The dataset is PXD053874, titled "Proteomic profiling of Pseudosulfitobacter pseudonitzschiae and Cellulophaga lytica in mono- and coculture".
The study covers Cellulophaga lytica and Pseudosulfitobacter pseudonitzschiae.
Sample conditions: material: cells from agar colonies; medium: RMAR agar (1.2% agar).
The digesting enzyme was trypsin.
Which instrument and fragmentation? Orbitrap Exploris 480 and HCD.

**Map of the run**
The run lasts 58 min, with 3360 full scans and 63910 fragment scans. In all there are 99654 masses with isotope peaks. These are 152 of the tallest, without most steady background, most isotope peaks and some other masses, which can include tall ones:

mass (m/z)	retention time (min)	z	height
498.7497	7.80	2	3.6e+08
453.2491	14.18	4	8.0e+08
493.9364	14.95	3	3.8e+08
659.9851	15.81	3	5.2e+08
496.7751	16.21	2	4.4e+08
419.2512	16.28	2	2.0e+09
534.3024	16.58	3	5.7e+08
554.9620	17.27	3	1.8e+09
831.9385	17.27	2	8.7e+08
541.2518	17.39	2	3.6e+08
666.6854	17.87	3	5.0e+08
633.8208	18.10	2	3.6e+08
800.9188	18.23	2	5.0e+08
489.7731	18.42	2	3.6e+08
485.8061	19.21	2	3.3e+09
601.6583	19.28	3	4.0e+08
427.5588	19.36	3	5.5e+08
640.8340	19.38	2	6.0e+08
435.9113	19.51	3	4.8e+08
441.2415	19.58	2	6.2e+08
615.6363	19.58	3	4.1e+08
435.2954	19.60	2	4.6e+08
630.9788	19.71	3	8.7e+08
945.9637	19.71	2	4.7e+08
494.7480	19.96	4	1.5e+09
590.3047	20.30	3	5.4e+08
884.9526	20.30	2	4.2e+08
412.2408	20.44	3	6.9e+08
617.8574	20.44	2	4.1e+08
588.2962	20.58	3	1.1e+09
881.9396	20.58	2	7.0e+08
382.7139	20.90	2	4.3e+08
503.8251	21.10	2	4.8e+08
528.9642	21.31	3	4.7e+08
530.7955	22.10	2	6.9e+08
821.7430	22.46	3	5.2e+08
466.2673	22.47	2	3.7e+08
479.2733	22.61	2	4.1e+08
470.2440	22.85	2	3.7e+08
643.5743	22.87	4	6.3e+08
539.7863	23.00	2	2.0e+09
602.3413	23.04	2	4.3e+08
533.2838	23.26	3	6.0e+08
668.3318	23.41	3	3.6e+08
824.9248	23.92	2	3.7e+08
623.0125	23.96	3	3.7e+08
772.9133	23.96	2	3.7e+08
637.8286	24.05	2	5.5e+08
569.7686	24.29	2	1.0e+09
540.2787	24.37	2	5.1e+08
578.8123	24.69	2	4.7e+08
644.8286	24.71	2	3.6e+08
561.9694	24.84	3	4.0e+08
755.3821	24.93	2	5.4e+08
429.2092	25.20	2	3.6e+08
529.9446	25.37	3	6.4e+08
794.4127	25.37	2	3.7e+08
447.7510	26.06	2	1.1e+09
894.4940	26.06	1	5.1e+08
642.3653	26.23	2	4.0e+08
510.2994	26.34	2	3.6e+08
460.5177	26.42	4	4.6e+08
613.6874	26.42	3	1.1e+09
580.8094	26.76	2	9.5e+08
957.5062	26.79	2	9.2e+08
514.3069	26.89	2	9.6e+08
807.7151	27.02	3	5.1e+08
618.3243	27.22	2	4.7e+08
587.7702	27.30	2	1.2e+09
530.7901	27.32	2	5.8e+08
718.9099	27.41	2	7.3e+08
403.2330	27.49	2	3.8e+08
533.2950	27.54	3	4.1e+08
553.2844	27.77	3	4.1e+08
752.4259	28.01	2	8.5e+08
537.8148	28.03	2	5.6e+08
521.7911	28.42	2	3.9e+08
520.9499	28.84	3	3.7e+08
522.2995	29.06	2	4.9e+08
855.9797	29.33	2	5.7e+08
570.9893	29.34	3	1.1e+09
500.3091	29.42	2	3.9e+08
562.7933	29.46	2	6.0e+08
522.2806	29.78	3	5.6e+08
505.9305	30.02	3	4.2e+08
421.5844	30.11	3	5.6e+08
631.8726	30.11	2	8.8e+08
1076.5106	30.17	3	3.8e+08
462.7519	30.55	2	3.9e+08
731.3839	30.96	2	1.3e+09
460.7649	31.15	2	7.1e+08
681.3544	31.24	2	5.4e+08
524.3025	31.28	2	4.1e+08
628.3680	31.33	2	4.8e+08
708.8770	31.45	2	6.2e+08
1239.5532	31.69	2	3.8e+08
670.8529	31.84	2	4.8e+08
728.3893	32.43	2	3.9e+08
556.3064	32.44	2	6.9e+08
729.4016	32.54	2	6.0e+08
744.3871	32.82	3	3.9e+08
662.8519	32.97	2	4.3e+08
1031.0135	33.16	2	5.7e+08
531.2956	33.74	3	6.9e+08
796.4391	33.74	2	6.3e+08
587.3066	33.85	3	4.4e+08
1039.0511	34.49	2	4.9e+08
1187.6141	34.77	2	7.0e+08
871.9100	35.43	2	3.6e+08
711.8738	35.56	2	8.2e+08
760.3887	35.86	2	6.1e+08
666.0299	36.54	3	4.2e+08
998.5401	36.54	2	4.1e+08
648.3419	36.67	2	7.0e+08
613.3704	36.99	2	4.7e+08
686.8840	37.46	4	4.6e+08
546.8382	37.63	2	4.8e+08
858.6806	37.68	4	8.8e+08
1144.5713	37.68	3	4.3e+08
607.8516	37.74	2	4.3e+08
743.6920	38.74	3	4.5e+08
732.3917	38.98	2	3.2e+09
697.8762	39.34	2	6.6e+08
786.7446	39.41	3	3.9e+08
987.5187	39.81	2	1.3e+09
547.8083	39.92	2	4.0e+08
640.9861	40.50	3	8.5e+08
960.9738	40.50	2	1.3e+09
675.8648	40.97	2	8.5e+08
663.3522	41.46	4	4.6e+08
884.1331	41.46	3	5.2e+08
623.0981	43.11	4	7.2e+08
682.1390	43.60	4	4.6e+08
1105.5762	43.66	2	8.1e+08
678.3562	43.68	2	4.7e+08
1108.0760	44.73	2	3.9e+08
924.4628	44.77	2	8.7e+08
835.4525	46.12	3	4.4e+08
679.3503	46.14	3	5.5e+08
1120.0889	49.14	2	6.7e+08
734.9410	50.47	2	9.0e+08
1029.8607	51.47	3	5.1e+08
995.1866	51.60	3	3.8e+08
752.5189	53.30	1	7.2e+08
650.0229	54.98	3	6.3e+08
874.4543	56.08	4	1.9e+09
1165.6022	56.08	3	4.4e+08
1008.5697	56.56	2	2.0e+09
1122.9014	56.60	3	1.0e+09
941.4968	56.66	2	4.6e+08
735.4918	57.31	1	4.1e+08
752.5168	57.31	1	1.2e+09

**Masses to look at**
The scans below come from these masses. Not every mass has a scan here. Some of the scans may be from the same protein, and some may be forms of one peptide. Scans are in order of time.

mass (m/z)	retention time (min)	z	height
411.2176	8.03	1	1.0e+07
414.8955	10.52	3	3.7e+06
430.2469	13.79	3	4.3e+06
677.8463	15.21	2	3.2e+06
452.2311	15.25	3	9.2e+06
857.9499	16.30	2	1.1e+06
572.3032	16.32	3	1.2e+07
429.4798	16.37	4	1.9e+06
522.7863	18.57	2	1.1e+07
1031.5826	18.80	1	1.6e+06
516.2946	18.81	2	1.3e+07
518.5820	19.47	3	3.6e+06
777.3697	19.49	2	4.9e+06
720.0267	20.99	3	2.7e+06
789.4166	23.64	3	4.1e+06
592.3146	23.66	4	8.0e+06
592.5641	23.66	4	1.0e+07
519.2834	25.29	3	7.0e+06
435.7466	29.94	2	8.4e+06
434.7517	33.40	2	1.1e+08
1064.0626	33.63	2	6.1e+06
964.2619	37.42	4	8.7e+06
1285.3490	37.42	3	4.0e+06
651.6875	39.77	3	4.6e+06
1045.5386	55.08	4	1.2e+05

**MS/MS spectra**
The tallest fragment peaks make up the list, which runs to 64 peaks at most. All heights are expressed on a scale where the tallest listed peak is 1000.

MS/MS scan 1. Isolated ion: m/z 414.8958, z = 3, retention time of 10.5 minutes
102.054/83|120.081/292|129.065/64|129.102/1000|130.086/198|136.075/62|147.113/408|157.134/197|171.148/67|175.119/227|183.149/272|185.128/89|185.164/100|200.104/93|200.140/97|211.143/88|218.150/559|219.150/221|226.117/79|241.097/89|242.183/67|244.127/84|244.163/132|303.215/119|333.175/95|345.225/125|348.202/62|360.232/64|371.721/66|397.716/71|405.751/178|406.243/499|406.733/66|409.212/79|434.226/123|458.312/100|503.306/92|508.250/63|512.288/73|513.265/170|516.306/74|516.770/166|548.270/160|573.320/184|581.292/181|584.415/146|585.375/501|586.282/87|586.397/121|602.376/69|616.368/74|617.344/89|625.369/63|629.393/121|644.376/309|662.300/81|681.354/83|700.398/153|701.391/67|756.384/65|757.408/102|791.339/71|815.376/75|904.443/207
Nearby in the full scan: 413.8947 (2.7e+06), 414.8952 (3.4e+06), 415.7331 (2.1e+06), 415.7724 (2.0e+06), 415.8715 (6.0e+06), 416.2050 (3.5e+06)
What each peak is: none made
Proposed sequence: unknown

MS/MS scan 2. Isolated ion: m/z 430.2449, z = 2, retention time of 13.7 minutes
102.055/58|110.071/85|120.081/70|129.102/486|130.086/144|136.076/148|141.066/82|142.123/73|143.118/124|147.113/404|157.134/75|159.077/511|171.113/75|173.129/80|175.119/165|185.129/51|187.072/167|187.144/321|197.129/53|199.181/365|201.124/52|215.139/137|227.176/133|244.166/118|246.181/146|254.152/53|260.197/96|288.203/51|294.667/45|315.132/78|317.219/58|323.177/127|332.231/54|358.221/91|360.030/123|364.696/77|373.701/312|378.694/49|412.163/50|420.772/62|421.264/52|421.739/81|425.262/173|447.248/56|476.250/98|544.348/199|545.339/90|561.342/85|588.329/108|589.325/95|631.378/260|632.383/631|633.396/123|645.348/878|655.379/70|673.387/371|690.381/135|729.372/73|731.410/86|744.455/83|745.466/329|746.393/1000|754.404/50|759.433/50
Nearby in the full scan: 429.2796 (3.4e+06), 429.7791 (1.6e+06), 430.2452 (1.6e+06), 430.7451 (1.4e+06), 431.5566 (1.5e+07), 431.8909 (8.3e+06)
What each peak is: 175.119 [y1] | 288.203 [y2] | 425.262 [y3] | 588.329 [y4] | 294.667 [y4^2] | 645.348 [y5] | 323.177 [y5^2] | 746.393 [y6] | 373.701 [y6^2] | 215.139 [b2] | 729.372 [y6-NH3] | 364.696 [y6-H2O^2] | 197.129 [b2-H2O] | 254.152 [b3-H2O] | 187.144 [a2] | 244.166 [a3] | 110.071 [immonium H] | 136.076 [immonium Y]
Proposed sequence: ITGYHLR
Match probability: 0.98
Protein: Aldehyde dehydrogenase (Pyrroloquinoline-quinone) (Celly_2800, F0RB40)

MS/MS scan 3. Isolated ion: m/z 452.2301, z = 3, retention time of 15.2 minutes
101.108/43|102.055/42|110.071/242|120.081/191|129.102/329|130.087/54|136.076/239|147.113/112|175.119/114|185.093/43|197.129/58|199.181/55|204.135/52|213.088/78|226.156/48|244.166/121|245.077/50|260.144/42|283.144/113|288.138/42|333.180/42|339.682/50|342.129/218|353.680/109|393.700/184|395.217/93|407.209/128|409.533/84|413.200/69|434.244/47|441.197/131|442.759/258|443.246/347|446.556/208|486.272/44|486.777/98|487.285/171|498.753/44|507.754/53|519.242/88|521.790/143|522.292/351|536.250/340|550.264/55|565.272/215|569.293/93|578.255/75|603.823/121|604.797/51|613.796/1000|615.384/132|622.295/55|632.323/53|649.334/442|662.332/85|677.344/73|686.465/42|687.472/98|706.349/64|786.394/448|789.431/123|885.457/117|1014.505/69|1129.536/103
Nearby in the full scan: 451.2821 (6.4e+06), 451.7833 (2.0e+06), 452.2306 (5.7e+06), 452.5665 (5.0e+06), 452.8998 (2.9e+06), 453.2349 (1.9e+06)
What each peak is: 175.119 [y1] | 407.209 [y3] | 536.250 [y4] | 649.334 [y5] | 786.394 [y6] | 393.700 [y6^2] | 885.457 [y7] | 1014.505 [y8] | 507.754 [y8^2] | 1129.536 [y9] | 565.272 [y9^2] | 613.796 [y10^2] | 409.533 [y10^3] | 226.156 [b2] | 569.293 [b5] | 706.349 [b6] | 353.680 [b6^2] | 498.753 [y8-H2O^2] | 604.797 [y10-H2O^2] | 101.108 [a1] | 446.556 [precursor-NH3^3] | 185.093 [int PD-CO] | 213.088 [int PD] | 245.077 [int DE] | 342.129 [int PDE] | 441.197 [int PDEV] | 578.255 [int PDEVH] | 102.055 [immonium E] | 110.071 [immonium H]
Proposed sequence: KPDEVHLEMTR
Match probability: 0.99
Protein: Aldehyde dehydrogenase (Pyrroloquinoline-quinone) (Celly_2800, F0RB40)

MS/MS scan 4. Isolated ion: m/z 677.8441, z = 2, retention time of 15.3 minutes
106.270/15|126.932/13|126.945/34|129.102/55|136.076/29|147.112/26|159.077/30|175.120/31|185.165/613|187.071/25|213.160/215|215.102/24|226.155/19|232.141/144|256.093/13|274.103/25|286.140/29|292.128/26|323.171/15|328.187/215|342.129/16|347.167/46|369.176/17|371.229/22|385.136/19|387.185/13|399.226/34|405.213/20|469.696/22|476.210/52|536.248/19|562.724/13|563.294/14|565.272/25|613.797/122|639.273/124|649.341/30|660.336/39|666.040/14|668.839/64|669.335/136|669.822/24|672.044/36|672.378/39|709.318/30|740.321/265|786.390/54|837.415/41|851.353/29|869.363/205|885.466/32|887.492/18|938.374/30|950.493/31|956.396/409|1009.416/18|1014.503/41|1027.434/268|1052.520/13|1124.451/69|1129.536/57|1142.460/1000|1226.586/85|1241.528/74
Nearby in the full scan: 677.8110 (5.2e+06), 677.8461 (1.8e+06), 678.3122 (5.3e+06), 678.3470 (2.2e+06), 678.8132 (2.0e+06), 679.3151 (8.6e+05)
Same neutral mass as scan 3, at another charge and at about the same time. Recurring here: scan 3's y4, y5, y6, y7, y8, y9, y9^2 and y10^2.
What each peak is: 175.120 [y1] | 536.248 [y4] | 649.341 [y5] | 786.390 [y6] | 885.466 [y7] | 1014.503 [y8] | 1129.536 [y9] | 565.272 [y9^2] | 1226.586 [y10] | 613.797 [y10^2] | 226.155 [b2] | 323.171 [b3-H2O] | 668.839 [precursor-H2O^2] | 669.335 [precursor-NH3^2]
Proposed sequence: KPDEVHLEMTR
Match probability: 0.90
Protein: Aldehyde dehydrogenase (Pyrroloquinoline-quinone) (Celly_2800, F0RB40)

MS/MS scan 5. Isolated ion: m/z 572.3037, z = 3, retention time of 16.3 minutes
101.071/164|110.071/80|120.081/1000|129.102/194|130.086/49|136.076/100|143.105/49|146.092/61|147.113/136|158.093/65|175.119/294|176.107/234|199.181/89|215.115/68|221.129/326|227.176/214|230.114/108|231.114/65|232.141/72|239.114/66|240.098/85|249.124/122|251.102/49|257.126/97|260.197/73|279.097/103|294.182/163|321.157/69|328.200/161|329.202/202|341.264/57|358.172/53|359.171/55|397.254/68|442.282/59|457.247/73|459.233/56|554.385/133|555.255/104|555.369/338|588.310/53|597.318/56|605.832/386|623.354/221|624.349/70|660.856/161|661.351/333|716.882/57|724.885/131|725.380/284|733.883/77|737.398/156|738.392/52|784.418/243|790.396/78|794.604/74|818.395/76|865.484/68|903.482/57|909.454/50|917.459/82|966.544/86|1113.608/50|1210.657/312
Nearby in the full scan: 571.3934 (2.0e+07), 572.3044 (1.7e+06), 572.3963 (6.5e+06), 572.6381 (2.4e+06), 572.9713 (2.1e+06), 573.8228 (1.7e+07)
What each peak is: 147.113 [y1] | 260.197 [y2] | 397.254 [y3] | 623.354 [y5] | 737.398 [y6] | 865.484 [y7] | 966.544 [y8] | 1113.608 [y9] | 1210.657 [y10] | 605.832 [y10^2] | 733.883 [y12^2] | 784.418 [y13^2] | 249.124 [b2] | 129.102 [y1-H2O] | 130.086 [y1-NH3] | 597.318 [y10-NH3^2] | 660.856 [y11-H2O^2] | 661.351 [y11-NH3^2] | 724.885 [y12-H2O^2] | 725.380 [y12-NH3^2] | 231.114 [b2-H2O] | 359.171 [b3-H2O] | 221.129 [a2] | 230.114 [int TQ] | 257.126 [int QQ] | 358.172 [int TQQ] | 101.071 [immonium Q] | 110.071 [immonium H] | 120.081 [immonium F]
Proposed sequence: FTQQPFTKNPEHLK
Match probability: 0.99
Protein: Aldehyde dehydrogenase (Pyrroloquinoline-quinone) (Celly_2800, F0RB40)

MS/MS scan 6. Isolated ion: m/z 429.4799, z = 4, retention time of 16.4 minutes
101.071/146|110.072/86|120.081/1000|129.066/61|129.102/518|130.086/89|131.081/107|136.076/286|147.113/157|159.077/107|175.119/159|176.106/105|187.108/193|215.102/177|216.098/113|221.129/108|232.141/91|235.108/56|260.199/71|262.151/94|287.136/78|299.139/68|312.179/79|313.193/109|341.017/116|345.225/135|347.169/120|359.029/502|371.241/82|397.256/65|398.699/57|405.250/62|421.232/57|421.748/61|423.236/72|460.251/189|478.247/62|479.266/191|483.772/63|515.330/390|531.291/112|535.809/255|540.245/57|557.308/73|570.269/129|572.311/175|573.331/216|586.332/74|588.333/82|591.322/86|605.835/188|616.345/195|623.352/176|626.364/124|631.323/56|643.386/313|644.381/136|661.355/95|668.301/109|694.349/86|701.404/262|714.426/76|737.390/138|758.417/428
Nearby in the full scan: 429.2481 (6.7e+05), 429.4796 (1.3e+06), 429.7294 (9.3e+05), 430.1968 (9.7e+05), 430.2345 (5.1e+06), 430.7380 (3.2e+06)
Same neutral mass as scan 5, at another charge and at about the same time. The peaks in common include that scan's y1, y2, y3, y5, y6 and y10^2.
What each peak is: 147.113 [y1] | 260.199 [y2] | 397.256 [y3] | 176.106 [y4^3] | 623.352 [y5] | 312.179 [y5^2] | 737.390 [y6] | 483.772 [y8^2] | 557.308 [y9^2] | 605.835 [y10^2] | 129.102 [y1-H2O] | 130.086 [y1-NH3] | 661.355 [y11-NH3^2] | 221.129 [a2] | 101.071 [immonium Q] | 110.072 [immonium H] | 120.081 [immonium F]
Proposed sequence: FTQQPFTKNPEHLK
Match probability: 0.99
Protein: Aldehyde dehydrogenase (Pyrroloquinoline-quinone) (Celly_2800, F0RB40)
Further peaks fit a co-eluting peptide: TGGALLGDR/2 at m/z 430.24, with 159.077 [b2] | 175.119 [y1] | 216.098 [b3] | 287.136 [b4] | 347.169 [y3] | 460.251 [y4] | 758.417 [y8]

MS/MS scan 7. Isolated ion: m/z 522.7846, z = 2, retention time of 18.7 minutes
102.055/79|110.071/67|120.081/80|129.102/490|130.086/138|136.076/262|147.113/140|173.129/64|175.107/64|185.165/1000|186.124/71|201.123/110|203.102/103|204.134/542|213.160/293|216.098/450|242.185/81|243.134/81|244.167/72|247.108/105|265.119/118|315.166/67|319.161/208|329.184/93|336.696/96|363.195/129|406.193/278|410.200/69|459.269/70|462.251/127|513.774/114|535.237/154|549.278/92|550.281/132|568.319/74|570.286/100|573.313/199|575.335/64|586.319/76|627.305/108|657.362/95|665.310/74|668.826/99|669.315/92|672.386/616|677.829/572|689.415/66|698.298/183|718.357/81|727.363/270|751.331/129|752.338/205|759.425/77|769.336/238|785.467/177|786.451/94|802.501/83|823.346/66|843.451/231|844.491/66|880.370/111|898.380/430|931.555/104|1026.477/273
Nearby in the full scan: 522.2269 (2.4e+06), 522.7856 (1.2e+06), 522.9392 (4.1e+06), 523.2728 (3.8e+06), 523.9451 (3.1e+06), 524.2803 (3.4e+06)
What each peak is: 459.269 [y5] | 573.313 [y6] | 672.386 [y7] | 336.696 [y7^2] | 785.467 [y8]
Proposed sequence: QMLVNAAAAR
Match probability: 0.65
Protein: Aldehyde dehydrogenase (Pyrroloquinoline-quinone) (Celly_2800, F0RB40), if the peptide is right

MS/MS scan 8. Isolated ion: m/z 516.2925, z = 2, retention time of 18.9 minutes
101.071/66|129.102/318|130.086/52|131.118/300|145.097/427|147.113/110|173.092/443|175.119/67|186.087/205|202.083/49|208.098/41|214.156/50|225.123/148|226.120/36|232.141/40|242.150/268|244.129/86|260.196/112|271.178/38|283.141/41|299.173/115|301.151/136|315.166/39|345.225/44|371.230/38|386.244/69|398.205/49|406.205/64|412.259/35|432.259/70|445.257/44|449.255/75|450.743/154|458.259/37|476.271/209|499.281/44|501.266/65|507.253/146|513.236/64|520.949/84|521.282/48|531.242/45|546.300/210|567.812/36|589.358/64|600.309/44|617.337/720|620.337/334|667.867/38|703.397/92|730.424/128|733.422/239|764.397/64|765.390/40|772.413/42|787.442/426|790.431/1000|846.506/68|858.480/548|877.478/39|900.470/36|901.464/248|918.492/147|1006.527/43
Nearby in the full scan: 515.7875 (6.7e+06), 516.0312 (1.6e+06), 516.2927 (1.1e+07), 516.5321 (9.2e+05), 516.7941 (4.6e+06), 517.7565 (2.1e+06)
What each peak is: 175.119 [y1] | 232.141 [y2] | 345.225 [y3] | 432.259 [y4] | 546.300 [y5] | 617.337 [y6] | 730.424 [y7] | 787.442 [y8] | 858.480 [y9] | 173.092 [b2] | 244.129 [b3] | 301.151 [b4] | 600.309 [y6-NH3] | 226.120 [b3-H2O] | 283.141 [b4-H2O] | 145.097 [a2] | 242.150 [int AGI] | 299.173 [int IAN] | 315.166 [int NSL]
Proposed sequence: TAAGIANSLGR via the M+1 peak
Match probability: 0.90
Protein: Aldehyde dehydrogenase (Pyrroloquinoline-quinone) (Celly_2800, F0RB40)

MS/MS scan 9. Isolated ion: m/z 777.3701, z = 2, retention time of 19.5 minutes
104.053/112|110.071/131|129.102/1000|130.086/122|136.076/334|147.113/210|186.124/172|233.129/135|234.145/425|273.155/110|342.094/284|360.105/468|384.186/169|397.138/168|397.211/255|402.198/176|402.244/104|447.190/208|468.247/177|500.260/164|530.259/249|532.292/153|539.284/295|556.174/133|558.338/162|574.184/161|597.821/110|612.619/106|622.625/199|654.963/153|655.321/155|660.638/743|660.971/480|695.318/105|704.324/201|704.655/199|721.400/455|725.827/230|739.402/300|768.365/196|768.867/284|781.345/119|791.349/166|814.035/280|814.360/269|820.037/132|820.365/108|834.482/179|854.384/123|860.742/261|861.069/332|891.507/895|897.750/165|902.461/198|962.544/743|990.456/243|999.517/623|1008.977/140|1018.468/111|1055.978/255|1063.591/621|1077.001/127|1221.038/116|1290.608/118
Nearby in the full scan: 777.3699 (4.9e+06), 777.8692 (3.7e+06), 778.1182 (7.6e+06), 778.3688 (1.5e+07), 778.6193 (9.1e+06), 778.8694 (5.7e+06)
What each peak is: 147.113 [y1] | 234.145 [y2] | 558.338 [y5] | 721.400 [y6] | 834.482 [y7] | 891.507 [y8] | 962.544 [y9] | 1063.591 [y10] | 532.292 [y10^2] | 597.821 [y11^2] | 360.105 [b3] | 704.324 [b13^2] | 129.102 [y1-H2O] | 130.086 [y1-NH3] | 342.094 [b3-H2O] | 574.184 [b5-H2O] | 695.318 [b13-H2O^2] | 768.365 [precursor-H2O^2] | 104.053 [immonium M] | 136.076 [immonium Y] | 768.867 [precursor-H2O^2 iso1]
Proposed sequence: EDDMTAGIYRPASK
Match probability: 0.99
Protein: Aldehyde dehydrogenase (Pyrroloquinoline-quinone) (Celly_2800, F0RB40)
Further peaks fit a co-eluting peptide: SGKEQPQTTHADRYHENMPYSIAAYSK/4 at m/z 778.12, with 273.155 [b3] | 397.211 [y3] | 402.198 [b4] | 468.247 [y4] | 530.259 [b5] | 539.284 [y5] | 739.402 [y7] | 902.461 [y8] | 999.517 [y9]

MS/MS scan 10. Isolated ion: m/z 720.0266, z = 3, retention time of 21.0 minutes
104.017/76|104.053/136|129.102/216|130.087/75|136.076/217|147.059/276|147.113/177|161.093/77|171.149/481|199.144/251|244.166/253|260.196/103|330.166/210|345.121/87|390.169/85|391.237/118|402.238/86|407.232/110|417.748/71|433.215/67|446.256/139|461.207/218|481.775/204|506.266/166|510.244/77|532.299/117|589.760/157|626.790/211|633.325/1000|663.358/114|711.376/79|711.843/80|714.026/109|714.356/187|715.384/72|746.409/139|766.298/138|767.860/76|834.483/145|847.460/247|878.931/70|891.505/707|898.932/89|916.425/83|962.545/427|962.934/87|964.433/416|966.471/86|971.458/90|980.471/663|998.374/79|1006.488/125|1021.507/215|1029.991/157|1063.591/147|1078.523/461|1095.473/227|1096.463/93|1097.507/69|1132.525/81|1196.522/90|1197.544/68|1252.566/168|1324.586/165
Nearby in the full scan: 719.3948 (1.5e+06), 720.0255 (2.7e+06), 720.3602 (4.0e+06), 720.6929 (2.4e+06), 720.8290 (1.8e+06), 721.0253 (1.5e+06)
Compared with scan 9, this peptide measures about 604.33 Da heavier. Shared peaks include scan 9's y1, y7, y8, y9, y10 and y10^2. Shifted by that mass, divided by the ion's charge: that scan's b3 to 964.433 (b8 here), b13^2 to 1006.488 (b18^2 here).
What each peak is: 147.113 [y1] | 402.238 [y4] | 834.483 [y7] | 417.748 [y7^2] | 891.505 [y8] | 446.256 [y8^2] | 962.545 [y9] | 481.775 [y9^2] | 1063.591 [y10] | 532.299 [y10^2] | 898.932 [y16^2] | 980.471 [y17^2] | 1029.991 [y18^2] | 199.144 [b2] | 964.433 [b8] | 1095.473 [b9] | 1196.522 [b10] | 1324.586 [b12] | 878.931 [b15^2] | 1006.488 [b18^2] | 129.102 [y1-H2O] | 130.087 [y1-NH3] | 971.458 [y17-H2O^2] | 589.760 [b10-H2O^2] | 171.149 [a2] | 714.026 [precursor-H2O^3] | 714.356 [precursor-NH3^3] | 104.053 [immonium M] | 136.076 [immonium Y]
Proposed sequence: VVYSREDDMTAGIYRPASK
Match probability: 0.99
Protein: Aldehyde dehydrogenase (Pyrroloquinoline-quinone) (Celly_2800, F0RB40)

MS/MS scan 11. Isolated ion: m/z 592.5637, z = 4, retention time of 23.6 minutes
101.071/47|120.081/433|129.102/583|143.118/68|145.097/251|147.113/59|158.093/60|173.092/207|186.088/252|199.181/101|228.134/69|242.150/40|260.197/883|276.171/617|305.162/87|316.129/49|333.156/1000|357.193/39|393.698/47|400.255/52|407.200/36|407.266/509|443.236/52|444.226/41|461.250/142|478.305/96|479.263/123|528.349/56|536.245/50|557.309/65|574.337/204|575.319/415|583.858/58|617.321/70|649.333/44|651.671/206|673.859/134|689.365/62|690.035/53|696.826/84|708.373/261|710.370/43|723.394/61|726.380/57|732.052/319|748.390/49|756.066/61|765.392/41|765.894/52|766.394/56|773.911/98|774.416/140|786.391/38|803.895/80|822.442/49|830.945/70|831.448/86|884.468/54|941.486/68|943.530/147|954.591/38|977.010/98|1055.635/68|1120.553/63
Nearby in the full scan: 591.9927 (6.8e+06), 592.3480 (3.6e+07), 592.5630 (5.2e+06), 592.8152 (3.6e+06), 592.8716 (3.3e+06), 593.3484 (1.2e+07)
What each peak is: 276.171 [y2] | 407.200 [y3] | 536.245 [y4] | 649.333 [y5] | 786.391 [y6] | 393.698 [y6^2] | 443.236 [y7^2] | 884.468 [y15^2] | 941.486 [y16^2] | 977.010 [y17^2] | 651.671 [y17^3] | 689.365 [y18^3] | 708.373 [y19^3] | 732.052 [y20^3] | 173.092 [b2] | 158.093 [y1-NH3] | 145.097 [a2] | 242.150 [int AGI] | 479.263 [int EVHL]
Proposed sequence: TAAGIANSLGRKPDEVHLEMTR via the M+1 peak
Match probability: 0.99
Protein: Aldehyde dehydrogenase (Pyrroloquinoline-quinone) (Celly_2800, F0RB40)

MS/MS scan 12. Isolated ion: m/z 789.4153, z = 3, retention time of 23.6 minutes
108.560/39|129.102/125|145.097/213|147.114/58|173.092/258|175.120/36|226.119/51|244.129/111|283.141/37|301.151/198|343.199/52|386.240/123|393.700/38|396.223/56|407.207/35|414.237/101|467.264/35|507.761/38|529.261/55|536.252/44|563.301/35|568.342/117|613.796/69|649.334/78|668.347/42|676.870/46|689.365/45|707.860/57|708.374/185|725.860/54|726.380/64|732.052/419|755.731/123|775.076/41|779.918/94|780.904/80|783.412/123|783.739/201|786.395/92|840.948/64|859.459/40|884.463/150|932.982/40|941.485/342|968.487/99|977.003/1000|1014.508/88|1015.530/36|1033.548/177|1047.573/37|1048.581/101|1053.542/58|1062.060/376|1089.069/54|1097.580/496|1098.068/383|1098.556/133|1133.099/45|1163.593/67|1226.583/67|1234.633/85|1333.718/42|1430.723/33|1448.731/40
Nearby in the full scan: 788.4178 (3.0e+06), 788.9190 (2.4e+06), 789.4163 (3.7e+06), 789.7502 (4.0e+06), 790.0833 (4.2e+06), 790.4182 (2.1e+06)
Against scan 4, this peptide measures about 1011.55 Da heavier. Recurring here: scan 4's y1, y4, y5, y6, y8, y10 and y10^2.
What each peak is: 175.120 [y1] | 407.207 [y3] | 536.252 [y4] | 649.334 [y5] | 786.395 [y6] | 393.700 [y6^2] | 1014.508 [y8] | 507.761 [y8^2] | 1226.583 [y10] | 613.796 [y10^2] | 840.948 [y14^2] | 884.463 [y15^2] | 941.485 [y16^2] | 977.003 [y17^2] | 1033.548 [y18^2] | 1062.060 [y19^2] | 708.374 [y19^3] | 1097.580 [y20^2] | 732.052 [y20^3] | 1133.099 [y21^2] | 755.731 [y21^3] | 173.092 [b2] | 244.129 [b3] | 301.151 [b4] | 414.237 [b5] | 676.870 [b14^2] | 859.459 [b17^2] | 932.982 [y16-NH3^2] | 968.487 [y17-NH3^2] | 1053.542 [y19-NH3^2] | 1089.069 [y20-NH3^2] | 226.119 [b3-H2O] | 283.141 [b4-H2O] | 396.223 [b5-H2O] | 467.264 [b6-H2O] | 668.347 [b8-H2O] | 145.097 [a2] | 386.240 [a5] | 783.412 [precursor-H2O^3] | 783.739 [precursor-NH3^3]
Proposed sequence: TAAGIANSLGRKPDEVHLEMTR
Match probability: 0.99
Protein: Aldehyde dehydrogenase (Pyrroloquinoline-quinone) (Celly_2800, F0RB40)

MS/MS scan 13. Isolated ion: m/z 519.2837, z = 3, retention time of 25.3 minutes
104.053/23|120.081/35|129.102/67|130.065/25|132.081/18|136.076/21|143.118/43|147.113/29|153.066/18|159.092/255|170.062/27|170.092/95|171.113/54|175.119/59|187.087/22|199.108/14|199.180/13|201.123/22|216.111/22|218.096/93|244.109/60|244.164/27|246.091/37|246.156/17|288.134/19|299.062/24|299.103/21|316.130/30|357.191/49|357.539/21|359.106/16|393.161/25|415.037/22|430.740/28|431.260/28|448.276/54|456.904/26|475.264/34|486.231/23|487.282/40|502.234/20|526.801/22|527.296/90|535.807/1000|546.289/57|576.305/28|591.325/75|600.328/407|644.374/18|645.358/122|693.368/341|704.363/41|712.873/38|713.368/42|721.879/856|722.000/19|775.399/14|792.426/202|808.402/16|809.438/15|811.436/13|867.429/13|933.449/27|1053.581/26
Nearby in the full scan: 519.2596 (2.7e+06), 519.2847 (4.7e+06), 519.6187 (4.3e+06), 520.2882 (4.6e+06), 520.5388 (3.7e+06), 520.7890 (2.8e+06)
What each peak is: 175.119 [y1] | 246.156 [y2] | 475.264 [y5] | 576.305 [y6] | 704.363 [y7] | 430.740 [y8^2] | 487.282 [y9^2] | 535.807 [y10^2] | 600.328 [y11^2] | 693.368 [y12^2] | 721.879 [y13^2] | 171.113 [b2] | 357.191 [b3] | 486.231 [b4] | 1053.581 [y10-NH3] | 526.801 [y10-H2O^2] | 527.296 [y10-NH3^2] | 591.325 [y11-H2O^2] | 712.873 [y13-H2O^2] | 713.368 [y13-NH3^2] | 143.118 [a2] | 216.111 [int GW-CO] | 244.109 [int GW] | 288.134 [int WE-CO] | 316.130 [int WE] | 159.092 [immonium W]
Proposed sequence: LGWEPLRQTGATAR
Match probability: 0.99
Protein: Aldehyde dehydrogenase (Pyrroloquinoline-quinone) (Celly_2800, F0RB40)

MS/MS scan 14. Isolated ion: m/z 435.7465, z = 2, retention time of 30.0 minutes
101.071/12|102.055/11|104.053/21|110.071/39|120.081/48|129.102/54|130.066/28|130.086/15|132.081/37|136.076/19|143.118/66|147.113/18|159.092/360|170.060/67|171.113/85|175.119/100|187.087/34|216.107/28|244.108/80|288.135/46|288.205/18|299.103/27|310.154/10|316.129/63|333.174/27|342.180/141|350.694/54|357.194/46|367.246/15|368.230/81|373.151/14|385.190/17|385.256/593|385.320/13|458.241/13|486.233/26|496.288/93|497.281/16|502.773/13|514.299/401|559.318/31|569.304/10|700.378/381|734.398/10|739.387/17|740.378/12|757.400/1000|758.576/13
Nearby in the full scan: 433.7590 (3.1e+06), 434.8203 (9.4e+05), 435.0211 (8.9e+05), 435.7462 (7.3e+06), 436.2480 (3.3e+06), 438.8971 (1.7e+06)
Against scan 13, this peptide measures about 685.35 Da lighter. Recurring here: scan 13's b2, b3, b4 and y1. Shifted by that mass, divided by the ion's charge: scan 13's y12^2 to 350.694 (y5^2 here).
What each peak is: 175.119 [y1] | 288.205 [y2] | 385.256 [y3] | 514.299 [y4] | 700.378 [y5] | 350.694 [y5^2] | 757.400 [y6] | 171.113 [b2] | 357.194 [b3] | 486.233 [b4] | 367.246 [y3-H2O] | 368.230 [y3-NH3] | 496.288 [y4-H2O] | 342.180 [y5-NH3^2] | 739.387 [y6-H2O] | 740.378 [y6-NH3] | 143.118 [a2] | 458.241 [a4] | 244.108 [int GW] | 288.135 [int WE-CO] | 316.129 [int WE] | 373.151 [int GWE] | 102.055 [immonium E] | 159.092 [immonium W]
Proposed sequence: LGWEPLR
Match probability: 0.99
Protein: Aldehyde dehydrogenase (Pyrroloquinoline-quinone) (Celly_2800, F0RB40)

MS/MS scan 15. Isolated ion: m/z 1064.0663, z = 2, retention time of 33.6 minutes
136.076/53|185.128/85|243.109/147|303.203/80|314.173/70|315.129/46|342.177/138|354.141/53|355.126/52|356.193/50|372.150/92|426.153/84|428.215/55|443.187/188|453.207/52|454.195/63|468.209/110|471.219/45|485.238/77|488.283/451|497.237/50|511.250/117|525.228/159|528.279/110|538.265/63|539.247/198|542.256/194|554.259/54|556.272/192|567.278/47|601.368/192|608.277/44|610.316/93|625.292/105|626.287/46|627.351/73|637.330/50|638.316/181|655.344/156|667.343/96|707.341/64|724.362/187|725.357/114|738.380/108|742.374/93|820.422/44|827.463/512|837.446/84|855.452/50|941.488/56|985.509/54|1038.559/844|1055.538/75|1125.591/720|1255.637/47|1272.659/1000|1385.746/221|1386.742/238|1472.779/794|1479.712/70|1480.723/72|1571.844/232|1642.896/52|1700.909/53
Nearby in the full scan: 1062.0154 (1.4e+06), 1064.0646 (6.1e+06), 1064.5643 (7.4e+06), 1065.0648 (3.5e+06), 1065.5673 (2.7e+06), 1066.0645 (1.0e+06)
What each peak is: 303.203 [y3] | 488.283 [y5] | 601.368 [y6] | 827.463 [y8] | 1038.559 [y10] | 1125.591 [y11] | 1272.659 [y12] | 1385.746 [y13] | 1472.779 [y14] | 1571.844 [y15] | 1642.896 [y16] | 185.128 [b2] | 314.173 [b3] | 428.215 [b4] | 485.238 [b5] | 556.272 [b6] | 655.344 [b7] | 742.374 [b8] | 855.452 [b9] | 1255.637 [y12-NH3] | 468.209 [b5-NH3] | 538.265 [b6-H2O] | 539.247 [b6-NH3] | 637.330 [b7-H2O] | 638.316 [b7-NH3] | 724.362 [b8-H2O] | 837.446 [b9-H2O] | 985.509 [b10-NH3] | 528.279 [a6] | 627.351 [a7] | 1055.538 [precursor-NH3^2] | 243.109 [int NGA] | 315.129 [int AEN] | 342.177 [int NGAV] | 356.193 [int IGQG] | 372.150 [int AENG] | 1386.742 [y13 iso1]
Proposed sequence: IAENGAVSIFSPNPEIGQGVK
Match probability: 0.90
Protein: Aldehyde dehydrogenase (Pyrroloquinoline-quinone) (Celly_2800, F0RB40)

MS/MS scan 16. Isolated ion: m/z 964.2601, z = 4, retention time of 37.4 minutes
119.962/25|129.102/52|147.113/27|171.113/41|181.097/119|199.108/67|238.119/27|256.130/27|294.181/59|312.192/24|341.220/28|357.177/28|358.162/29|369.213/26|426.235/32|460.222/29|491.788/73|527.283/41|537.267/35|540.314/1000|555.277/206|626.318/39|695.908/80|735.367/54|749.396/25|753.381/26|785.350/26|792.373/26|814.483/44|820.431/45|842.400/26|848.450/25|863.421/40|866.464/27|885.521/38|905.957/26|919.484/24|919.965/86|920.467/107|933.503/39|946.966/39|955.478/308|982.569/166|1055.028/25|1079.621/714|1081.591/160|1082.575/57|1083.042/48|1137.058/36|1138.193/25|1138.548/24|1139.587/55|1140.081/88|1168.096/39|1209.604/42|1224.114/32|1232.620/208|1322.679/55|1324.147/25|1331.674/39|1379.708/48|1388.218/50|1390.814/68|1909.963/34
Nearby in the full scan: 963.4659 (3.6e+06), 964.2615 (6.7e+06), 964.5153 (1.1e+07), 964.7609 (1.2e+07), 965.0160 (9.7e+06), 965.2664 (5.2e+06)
What each peak is: 147.113 [y1] | 814.483 [y9] | 885.521 [y10] | 982.569 [y11] | 491.788 [y11^2] | 1079.621 [y12] | 540.314 [y12^2] | 1390.814 [y15] | 695.908 [y15^2] | 460.222 [b4] | 863.421 [b15^2] | 919.965 [b16^2] | 1909.963 [b17] | 955.478 [b17^2] | 1083.042 [b20^2] | 1139.587 [b21^2] | 1168.096 [b22^2] | 1232.620 [b23^2] | 1331.674 [b25^2] | 1388.218 [b26^2] | 129.102 [y1-H2O] | 626.318 [b11-H2O^2] | 946.966 [b17-NH3^2] | 1224.114 [b23-NH3^2] | 1322.679 [b25-H2O^2] | 1379.708 [b26-NH3^2] | 171.113 [int GL] | 181.097 [int PT-H2O] | 199.108 [int PT] | 238.119 [int PTG-H2O] | 256.130 [int PTG] | 294.181 [int PTL-H2O] | 312.192 [int PTL] | 357.177 [int GLGE] | 369.213 [int PTGL] | 426.235 [int KEAP] | 555.277 [int PTGLGE] | 920.467 [b16^2 iso1] | 1140.081 [b21^2 iso1]
Proposed sequence: MKEAPVVETHFVENNLAPTGLGEPTLPPAGAAVANALK
Match probability: 0.90
Protein: Aldehyde dehydrogenase (Pyrroloquinoline-quinone) (Celly_2800, F0RB40)

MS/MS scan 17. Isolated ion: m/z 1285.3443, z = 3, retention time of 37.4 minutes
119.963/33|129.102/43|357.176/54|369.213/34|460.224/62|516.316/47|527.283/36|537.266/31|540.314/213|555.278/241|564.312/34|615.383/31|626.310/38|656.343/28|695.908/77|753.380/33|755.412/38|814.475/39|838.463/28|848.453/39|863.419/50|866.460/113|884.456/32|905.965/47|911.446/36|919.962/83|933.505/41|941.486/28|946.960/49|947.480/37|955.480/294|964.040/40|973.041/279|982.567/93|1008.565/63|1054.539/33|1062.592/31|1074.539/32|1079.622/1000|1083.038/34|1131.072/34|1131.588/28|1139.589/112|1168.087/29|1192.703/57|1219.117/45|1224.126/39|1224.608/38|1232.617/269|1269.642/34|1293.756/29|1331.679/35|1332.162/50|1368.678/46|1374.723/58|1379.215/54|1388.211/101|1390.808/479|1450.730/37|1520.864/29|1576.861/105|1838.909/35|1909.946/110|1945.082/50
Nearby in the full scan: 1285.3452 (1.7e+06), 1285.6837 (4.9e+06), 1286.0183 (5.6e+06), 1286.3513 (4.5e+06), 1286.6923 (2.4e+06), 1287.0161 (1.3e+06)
Same neutral mass as scan 16, at another charge and at about the same time. Recurring here: that scan's b25^2, b26^2, y9, y11, y12, y12^2, y15 and y15^2.
What each peak is: 516.316 [y5] | 615.383 [y6] | 814.475 [y9] | 982.567 [y11] | 1079.622 [y12] | 540.314 [y12^2] | 1192.703 [y13] | 1293.756 [y14] | 1390.808 [y15] | 695.908 [y15^2] | 1576.861 [y17] | 1945.082 [y21] | 973.041 [y21^2] | 1008.565 [y22^2] | 460.224 [b4] | 656.343 [b6] | 755.412 [b7] | 884.456 [b8] | 1269.642 [b11] | 863.419 [b15^2] | 1838.909 [b16] | 919.962 [b16^2] | 1909.946 [b17] | 955.480 [b17^2] | 1054.539 [b19^2] | 1083.038 [b20^2] | 1139.589 [b21^2] | 1168.087 [b22^2] | 1232.617 [b23^2] | 1331.679 [b25^2] | 1388.211 [b26^2] | 129.102 [y1-H2O] | 1062.592 [y12-NH3] | 964.040 [y21-H2O^2] | 626.310 [b11-H2O^2] | 911.446 [b16-NH3^2] | 946.960 [b17-NH3^2] | 1074.539 [b20-NH3^2] | 1131.072 [b21-NH3^2] | 1379.215 [b26-H2O^2] | 357.176 [int GLGE] | 369.213 [int PTGL] | 555.278 [int PTGLGE]
Proposed sequence: MKEAPVVETHFVENNLAPTGLGEPTLPPAGAAVANALK
Match probability: 0.99
Protein: Aldehyde dehydrogenase (Pyrroloquinoline-quinone) (Celly_2800, F0RB40)

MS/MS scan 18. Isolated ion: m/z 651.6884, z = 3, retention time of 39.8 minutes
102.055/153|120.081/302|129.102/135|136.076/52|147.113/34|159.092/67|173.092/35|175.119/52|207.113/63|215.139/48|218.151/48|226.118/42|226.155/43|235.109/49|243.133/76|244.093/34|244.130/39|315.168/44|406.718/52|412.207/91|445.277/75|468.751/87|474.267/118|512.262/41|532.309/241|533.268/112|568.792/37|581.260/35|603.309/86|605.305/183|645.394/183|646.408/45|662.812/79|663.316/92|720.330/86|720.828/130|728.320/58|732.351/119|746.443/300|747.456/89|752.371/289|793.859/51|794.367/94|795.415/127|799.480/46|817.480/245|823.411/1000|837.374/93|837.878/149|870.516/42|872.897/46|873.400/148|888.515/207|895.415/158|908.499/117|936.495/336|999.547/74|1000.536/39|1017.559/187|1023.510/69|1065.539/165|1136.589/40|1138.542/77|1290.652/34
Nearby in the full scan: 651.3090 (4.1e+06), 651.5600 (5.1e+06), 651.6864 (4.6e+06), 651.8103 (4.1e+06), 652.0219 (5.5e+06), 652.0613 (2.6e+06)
What each peak is: 147.113 [y1] | 218.151 [y2] | 445.277 [y4] | 532.309 [y5] | 645.394 [y6] | 746.443 [y7] | 817.480 [y8] | 888.515 [y9] | 1017.559 [y10] | 605.305 [b5] | 752.371 [b6] | 823.411 [b7] | 412.207 [b7^2] | 936.495 [b8] | 468.751 [b8^2] | 1065.539 [b9] | 533.268 [b9^2] | 568.792 [b10^2] | 129.102 [y1-H2O] | 999.547 [y10-H2O] | 1000.536 [y10-NH3] | 1290.652 [b12-H2O] | 795.415 [a7] | 908.499 [a8] | 173.092 [int AT] | 215.139 [int TI] | 226.118 [int AAT-H2O] | 243.133 [int IE] | 244.130 [int AAT] | 315.168 [int ISN] | 102.055 [immonium E] | 120.081 [immonium F] | 136.076 [immonium Y]
Proposed sequence: RLYGDFAIEAATISNLAK
Match probability: 0.99
Protein: Aldehyde dehydrogenase (Pyrroloquinoline-quinone) (Celly_2800, F0RB40)
Further peaks fit a co-eluting peptide: QDPKEFLASFDWDKYEEGIER/4 at m/z 651.31, with 175.119 [y1] | 244.093 [b2] | 474.267 [y4] | 603.309 [y5] | 732.351 [y6] | 895.415 [y7] | 1023.510 [y8] | 1138.542 [y9]

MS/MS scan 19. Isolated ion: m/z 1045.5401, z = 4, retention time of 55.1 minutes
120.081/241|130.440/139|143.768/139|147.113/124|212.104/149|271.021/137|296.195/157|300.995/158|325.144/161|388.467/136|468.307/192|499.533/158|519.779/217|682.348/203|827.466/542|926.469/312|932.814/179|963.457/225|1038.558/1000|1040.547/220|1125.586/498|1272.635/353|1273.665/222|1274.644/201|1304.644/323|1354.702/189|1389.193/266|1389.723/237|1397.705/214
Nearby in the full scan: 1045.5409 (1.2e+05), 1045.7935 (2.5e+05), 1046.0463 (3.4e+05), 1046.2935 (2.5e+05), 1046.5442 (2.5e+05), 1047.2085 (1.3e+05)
Relative to scan 15, this peptide measures about 2052.01 Da heavier. Recurring here: scan 15's y8, y10, y11 and y12.
What each peak is: 147.113 [y1] | 827.466 [y8] | 1038.558 [y10] | 519.779 [y10^2] | 1125.586 [y11] | 1272.635 [y12] | 682.348 [b7] | 1304.644 [b24^2] | 1397.705 [b26^2] | 1389.193 [b26-NH3^2] | 212.104 [int PN] | 120.081 [immonium F]
Proposed sequence: APVDIADLDYKDFNAYIKIAENGAVSIFSPNPEIGQGVK
Match probability: 0.60
Protein: Aldehyde dehydrogenase (Pyrroloquinoline-quinone) (Celly_2800, F0RB40), if the peptide is right

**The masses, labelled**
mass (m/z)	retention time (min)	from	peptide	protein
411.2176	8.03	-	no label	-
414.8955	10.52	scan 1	no label	-
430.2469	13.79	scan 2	ITGYHLR	Aldehyde dehydrogenase (Pyrroloquinoline-quinone) (F0RB40)
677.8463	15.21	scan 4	KPDEVHLEMTR	Aldehyde dehydrogenase (Pyrroloquinoline-quinone) (F0RB40)
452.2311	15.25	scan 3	KPDEVHLEMTR	Aldehyde dehydrogenase (Pyrroloquinoline-quinone) (F0RB40)
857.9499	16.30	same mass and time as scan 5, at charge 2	FTQQPFTKNPEHLK	Aldehyde dehydrogenase (Pyrroloquinoline-quinone) (F0RB40)
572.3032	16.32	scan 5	FTQQPFTKNPEHLK	Aldehyde dehydrogenase (Pyrroloquinoline-quinone) (F0RB40)
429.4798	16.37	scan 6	FTQQPFTKNPEHLK	Aldehyde dehydrogenase (Pyrroloquinoline-quinone) (F0RB40)
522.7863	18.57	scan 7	QMLVNAAAAR (uncertain)	Aldehyde dehydrogenase (Pyrroloquinoline-quinone) (F0RB40), if the peptide is right
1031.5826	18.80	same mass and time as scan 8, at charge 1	TAAGIANSLGR via the M+1 peak	Aldehyde dehydrogenase (Pyrroloquinoline-quinone) (F0RB40)
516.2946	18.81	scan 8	TAAGIANSLGR via the M+1 peak	Aldehyde dehydrogenase (Pyrroloquinoline-quinone) (F0RB40)
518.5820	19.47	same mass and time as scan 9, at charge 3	EDDMTAGIYRPASK	Aldehyde dehydrogenase (Pyrroloquinoline-quinone) (F0RB40)
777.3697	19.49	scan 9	EDDMTAGIYRPASK	Aldehyde dehydrogenase (Pyrroloquinoline-quinone) (F0RB40)
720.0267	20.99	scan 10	VVYSREDDMTAGIYRPASK	Aldehyde dehydrogenase (Pyrroloquinoline-quinone) (F0RB40)
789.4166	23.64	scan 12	TAAGIANSLGRKPDEVHLEMTR	Aldehyde dehydrogenase (Pyrroloquinoline-quinone) (F0RB40)
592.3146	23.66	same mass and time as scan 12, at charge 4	TAAGIANSLGRKPDEVHLEMTR	Aldehyde dehydrogenase (Pyrroloquinoline-quinone) (F0RB40)
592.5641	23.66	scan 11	TAAGIANSLGRKPDEVHLEMTR via the M+1 peak	Aldehyde dehydrogenase (Pyrroloquinoline-quinone) (F0RB40)
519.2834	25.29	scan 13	LGWEPLRQTGATAR	Aldehyde dehydrogenase (Pyrroloquinoline-quinone) (F0RB40)
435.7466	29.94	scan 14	LGWEPLR	Aldehyde dehydrogenase (Pyrroloquinoline-quinone) (F0RB40)
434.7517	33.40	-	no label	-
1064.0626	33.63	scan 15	IAENGAVSIFSPNPEIGQGVK	Aldehyde dehydrogenase (Pyrroloquinoline-quinone) (F0RB40)
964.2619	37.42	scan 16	MKEAPVVETHFVENNLAPTGLGEPTLPPAGAAVANALK	Aldehyde dehydrogenase (Pyrroloquinoline-quinone) (F0RB40)
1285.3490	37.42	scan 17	MKEAPVVETHFVENNLAPTGLGEPTLPPAGAAVANALK	Aldehyde dehydrogenase (Pyrroloquinoline-quinone) (F0RB40)
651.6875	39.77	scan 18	RLYGDFAIEAATISNLAK	Aldehyde dehydrogenase (Pyrroloquinoline-quinone) (F0RB40)
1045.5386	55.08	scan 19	APVDIADLDYKDFNAYIKIAENGAVSIFSPNPEIGQGVK (uncertain)	Aldehyde dehydrogenase (Pyrroloquinoline-quinone) (F0RB40), if the peptide is right

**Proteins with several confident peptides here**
- Scans 2, 3, 4, 5, 6, 8, 9, 10, 11, 12, 13, 14, 15, 16, 17 and 18: 12 peptides of Aldehyde dehydrogenase (Pyrroloquinoline-quinone) (Celly_2800, F0RB40). These scans cover residues 58-78, 121-134, 369-390, 398-415, 420-438, 450-456, 656-693 and 700-713 of its 721 residues. Scans 7 and 19 may belong here too.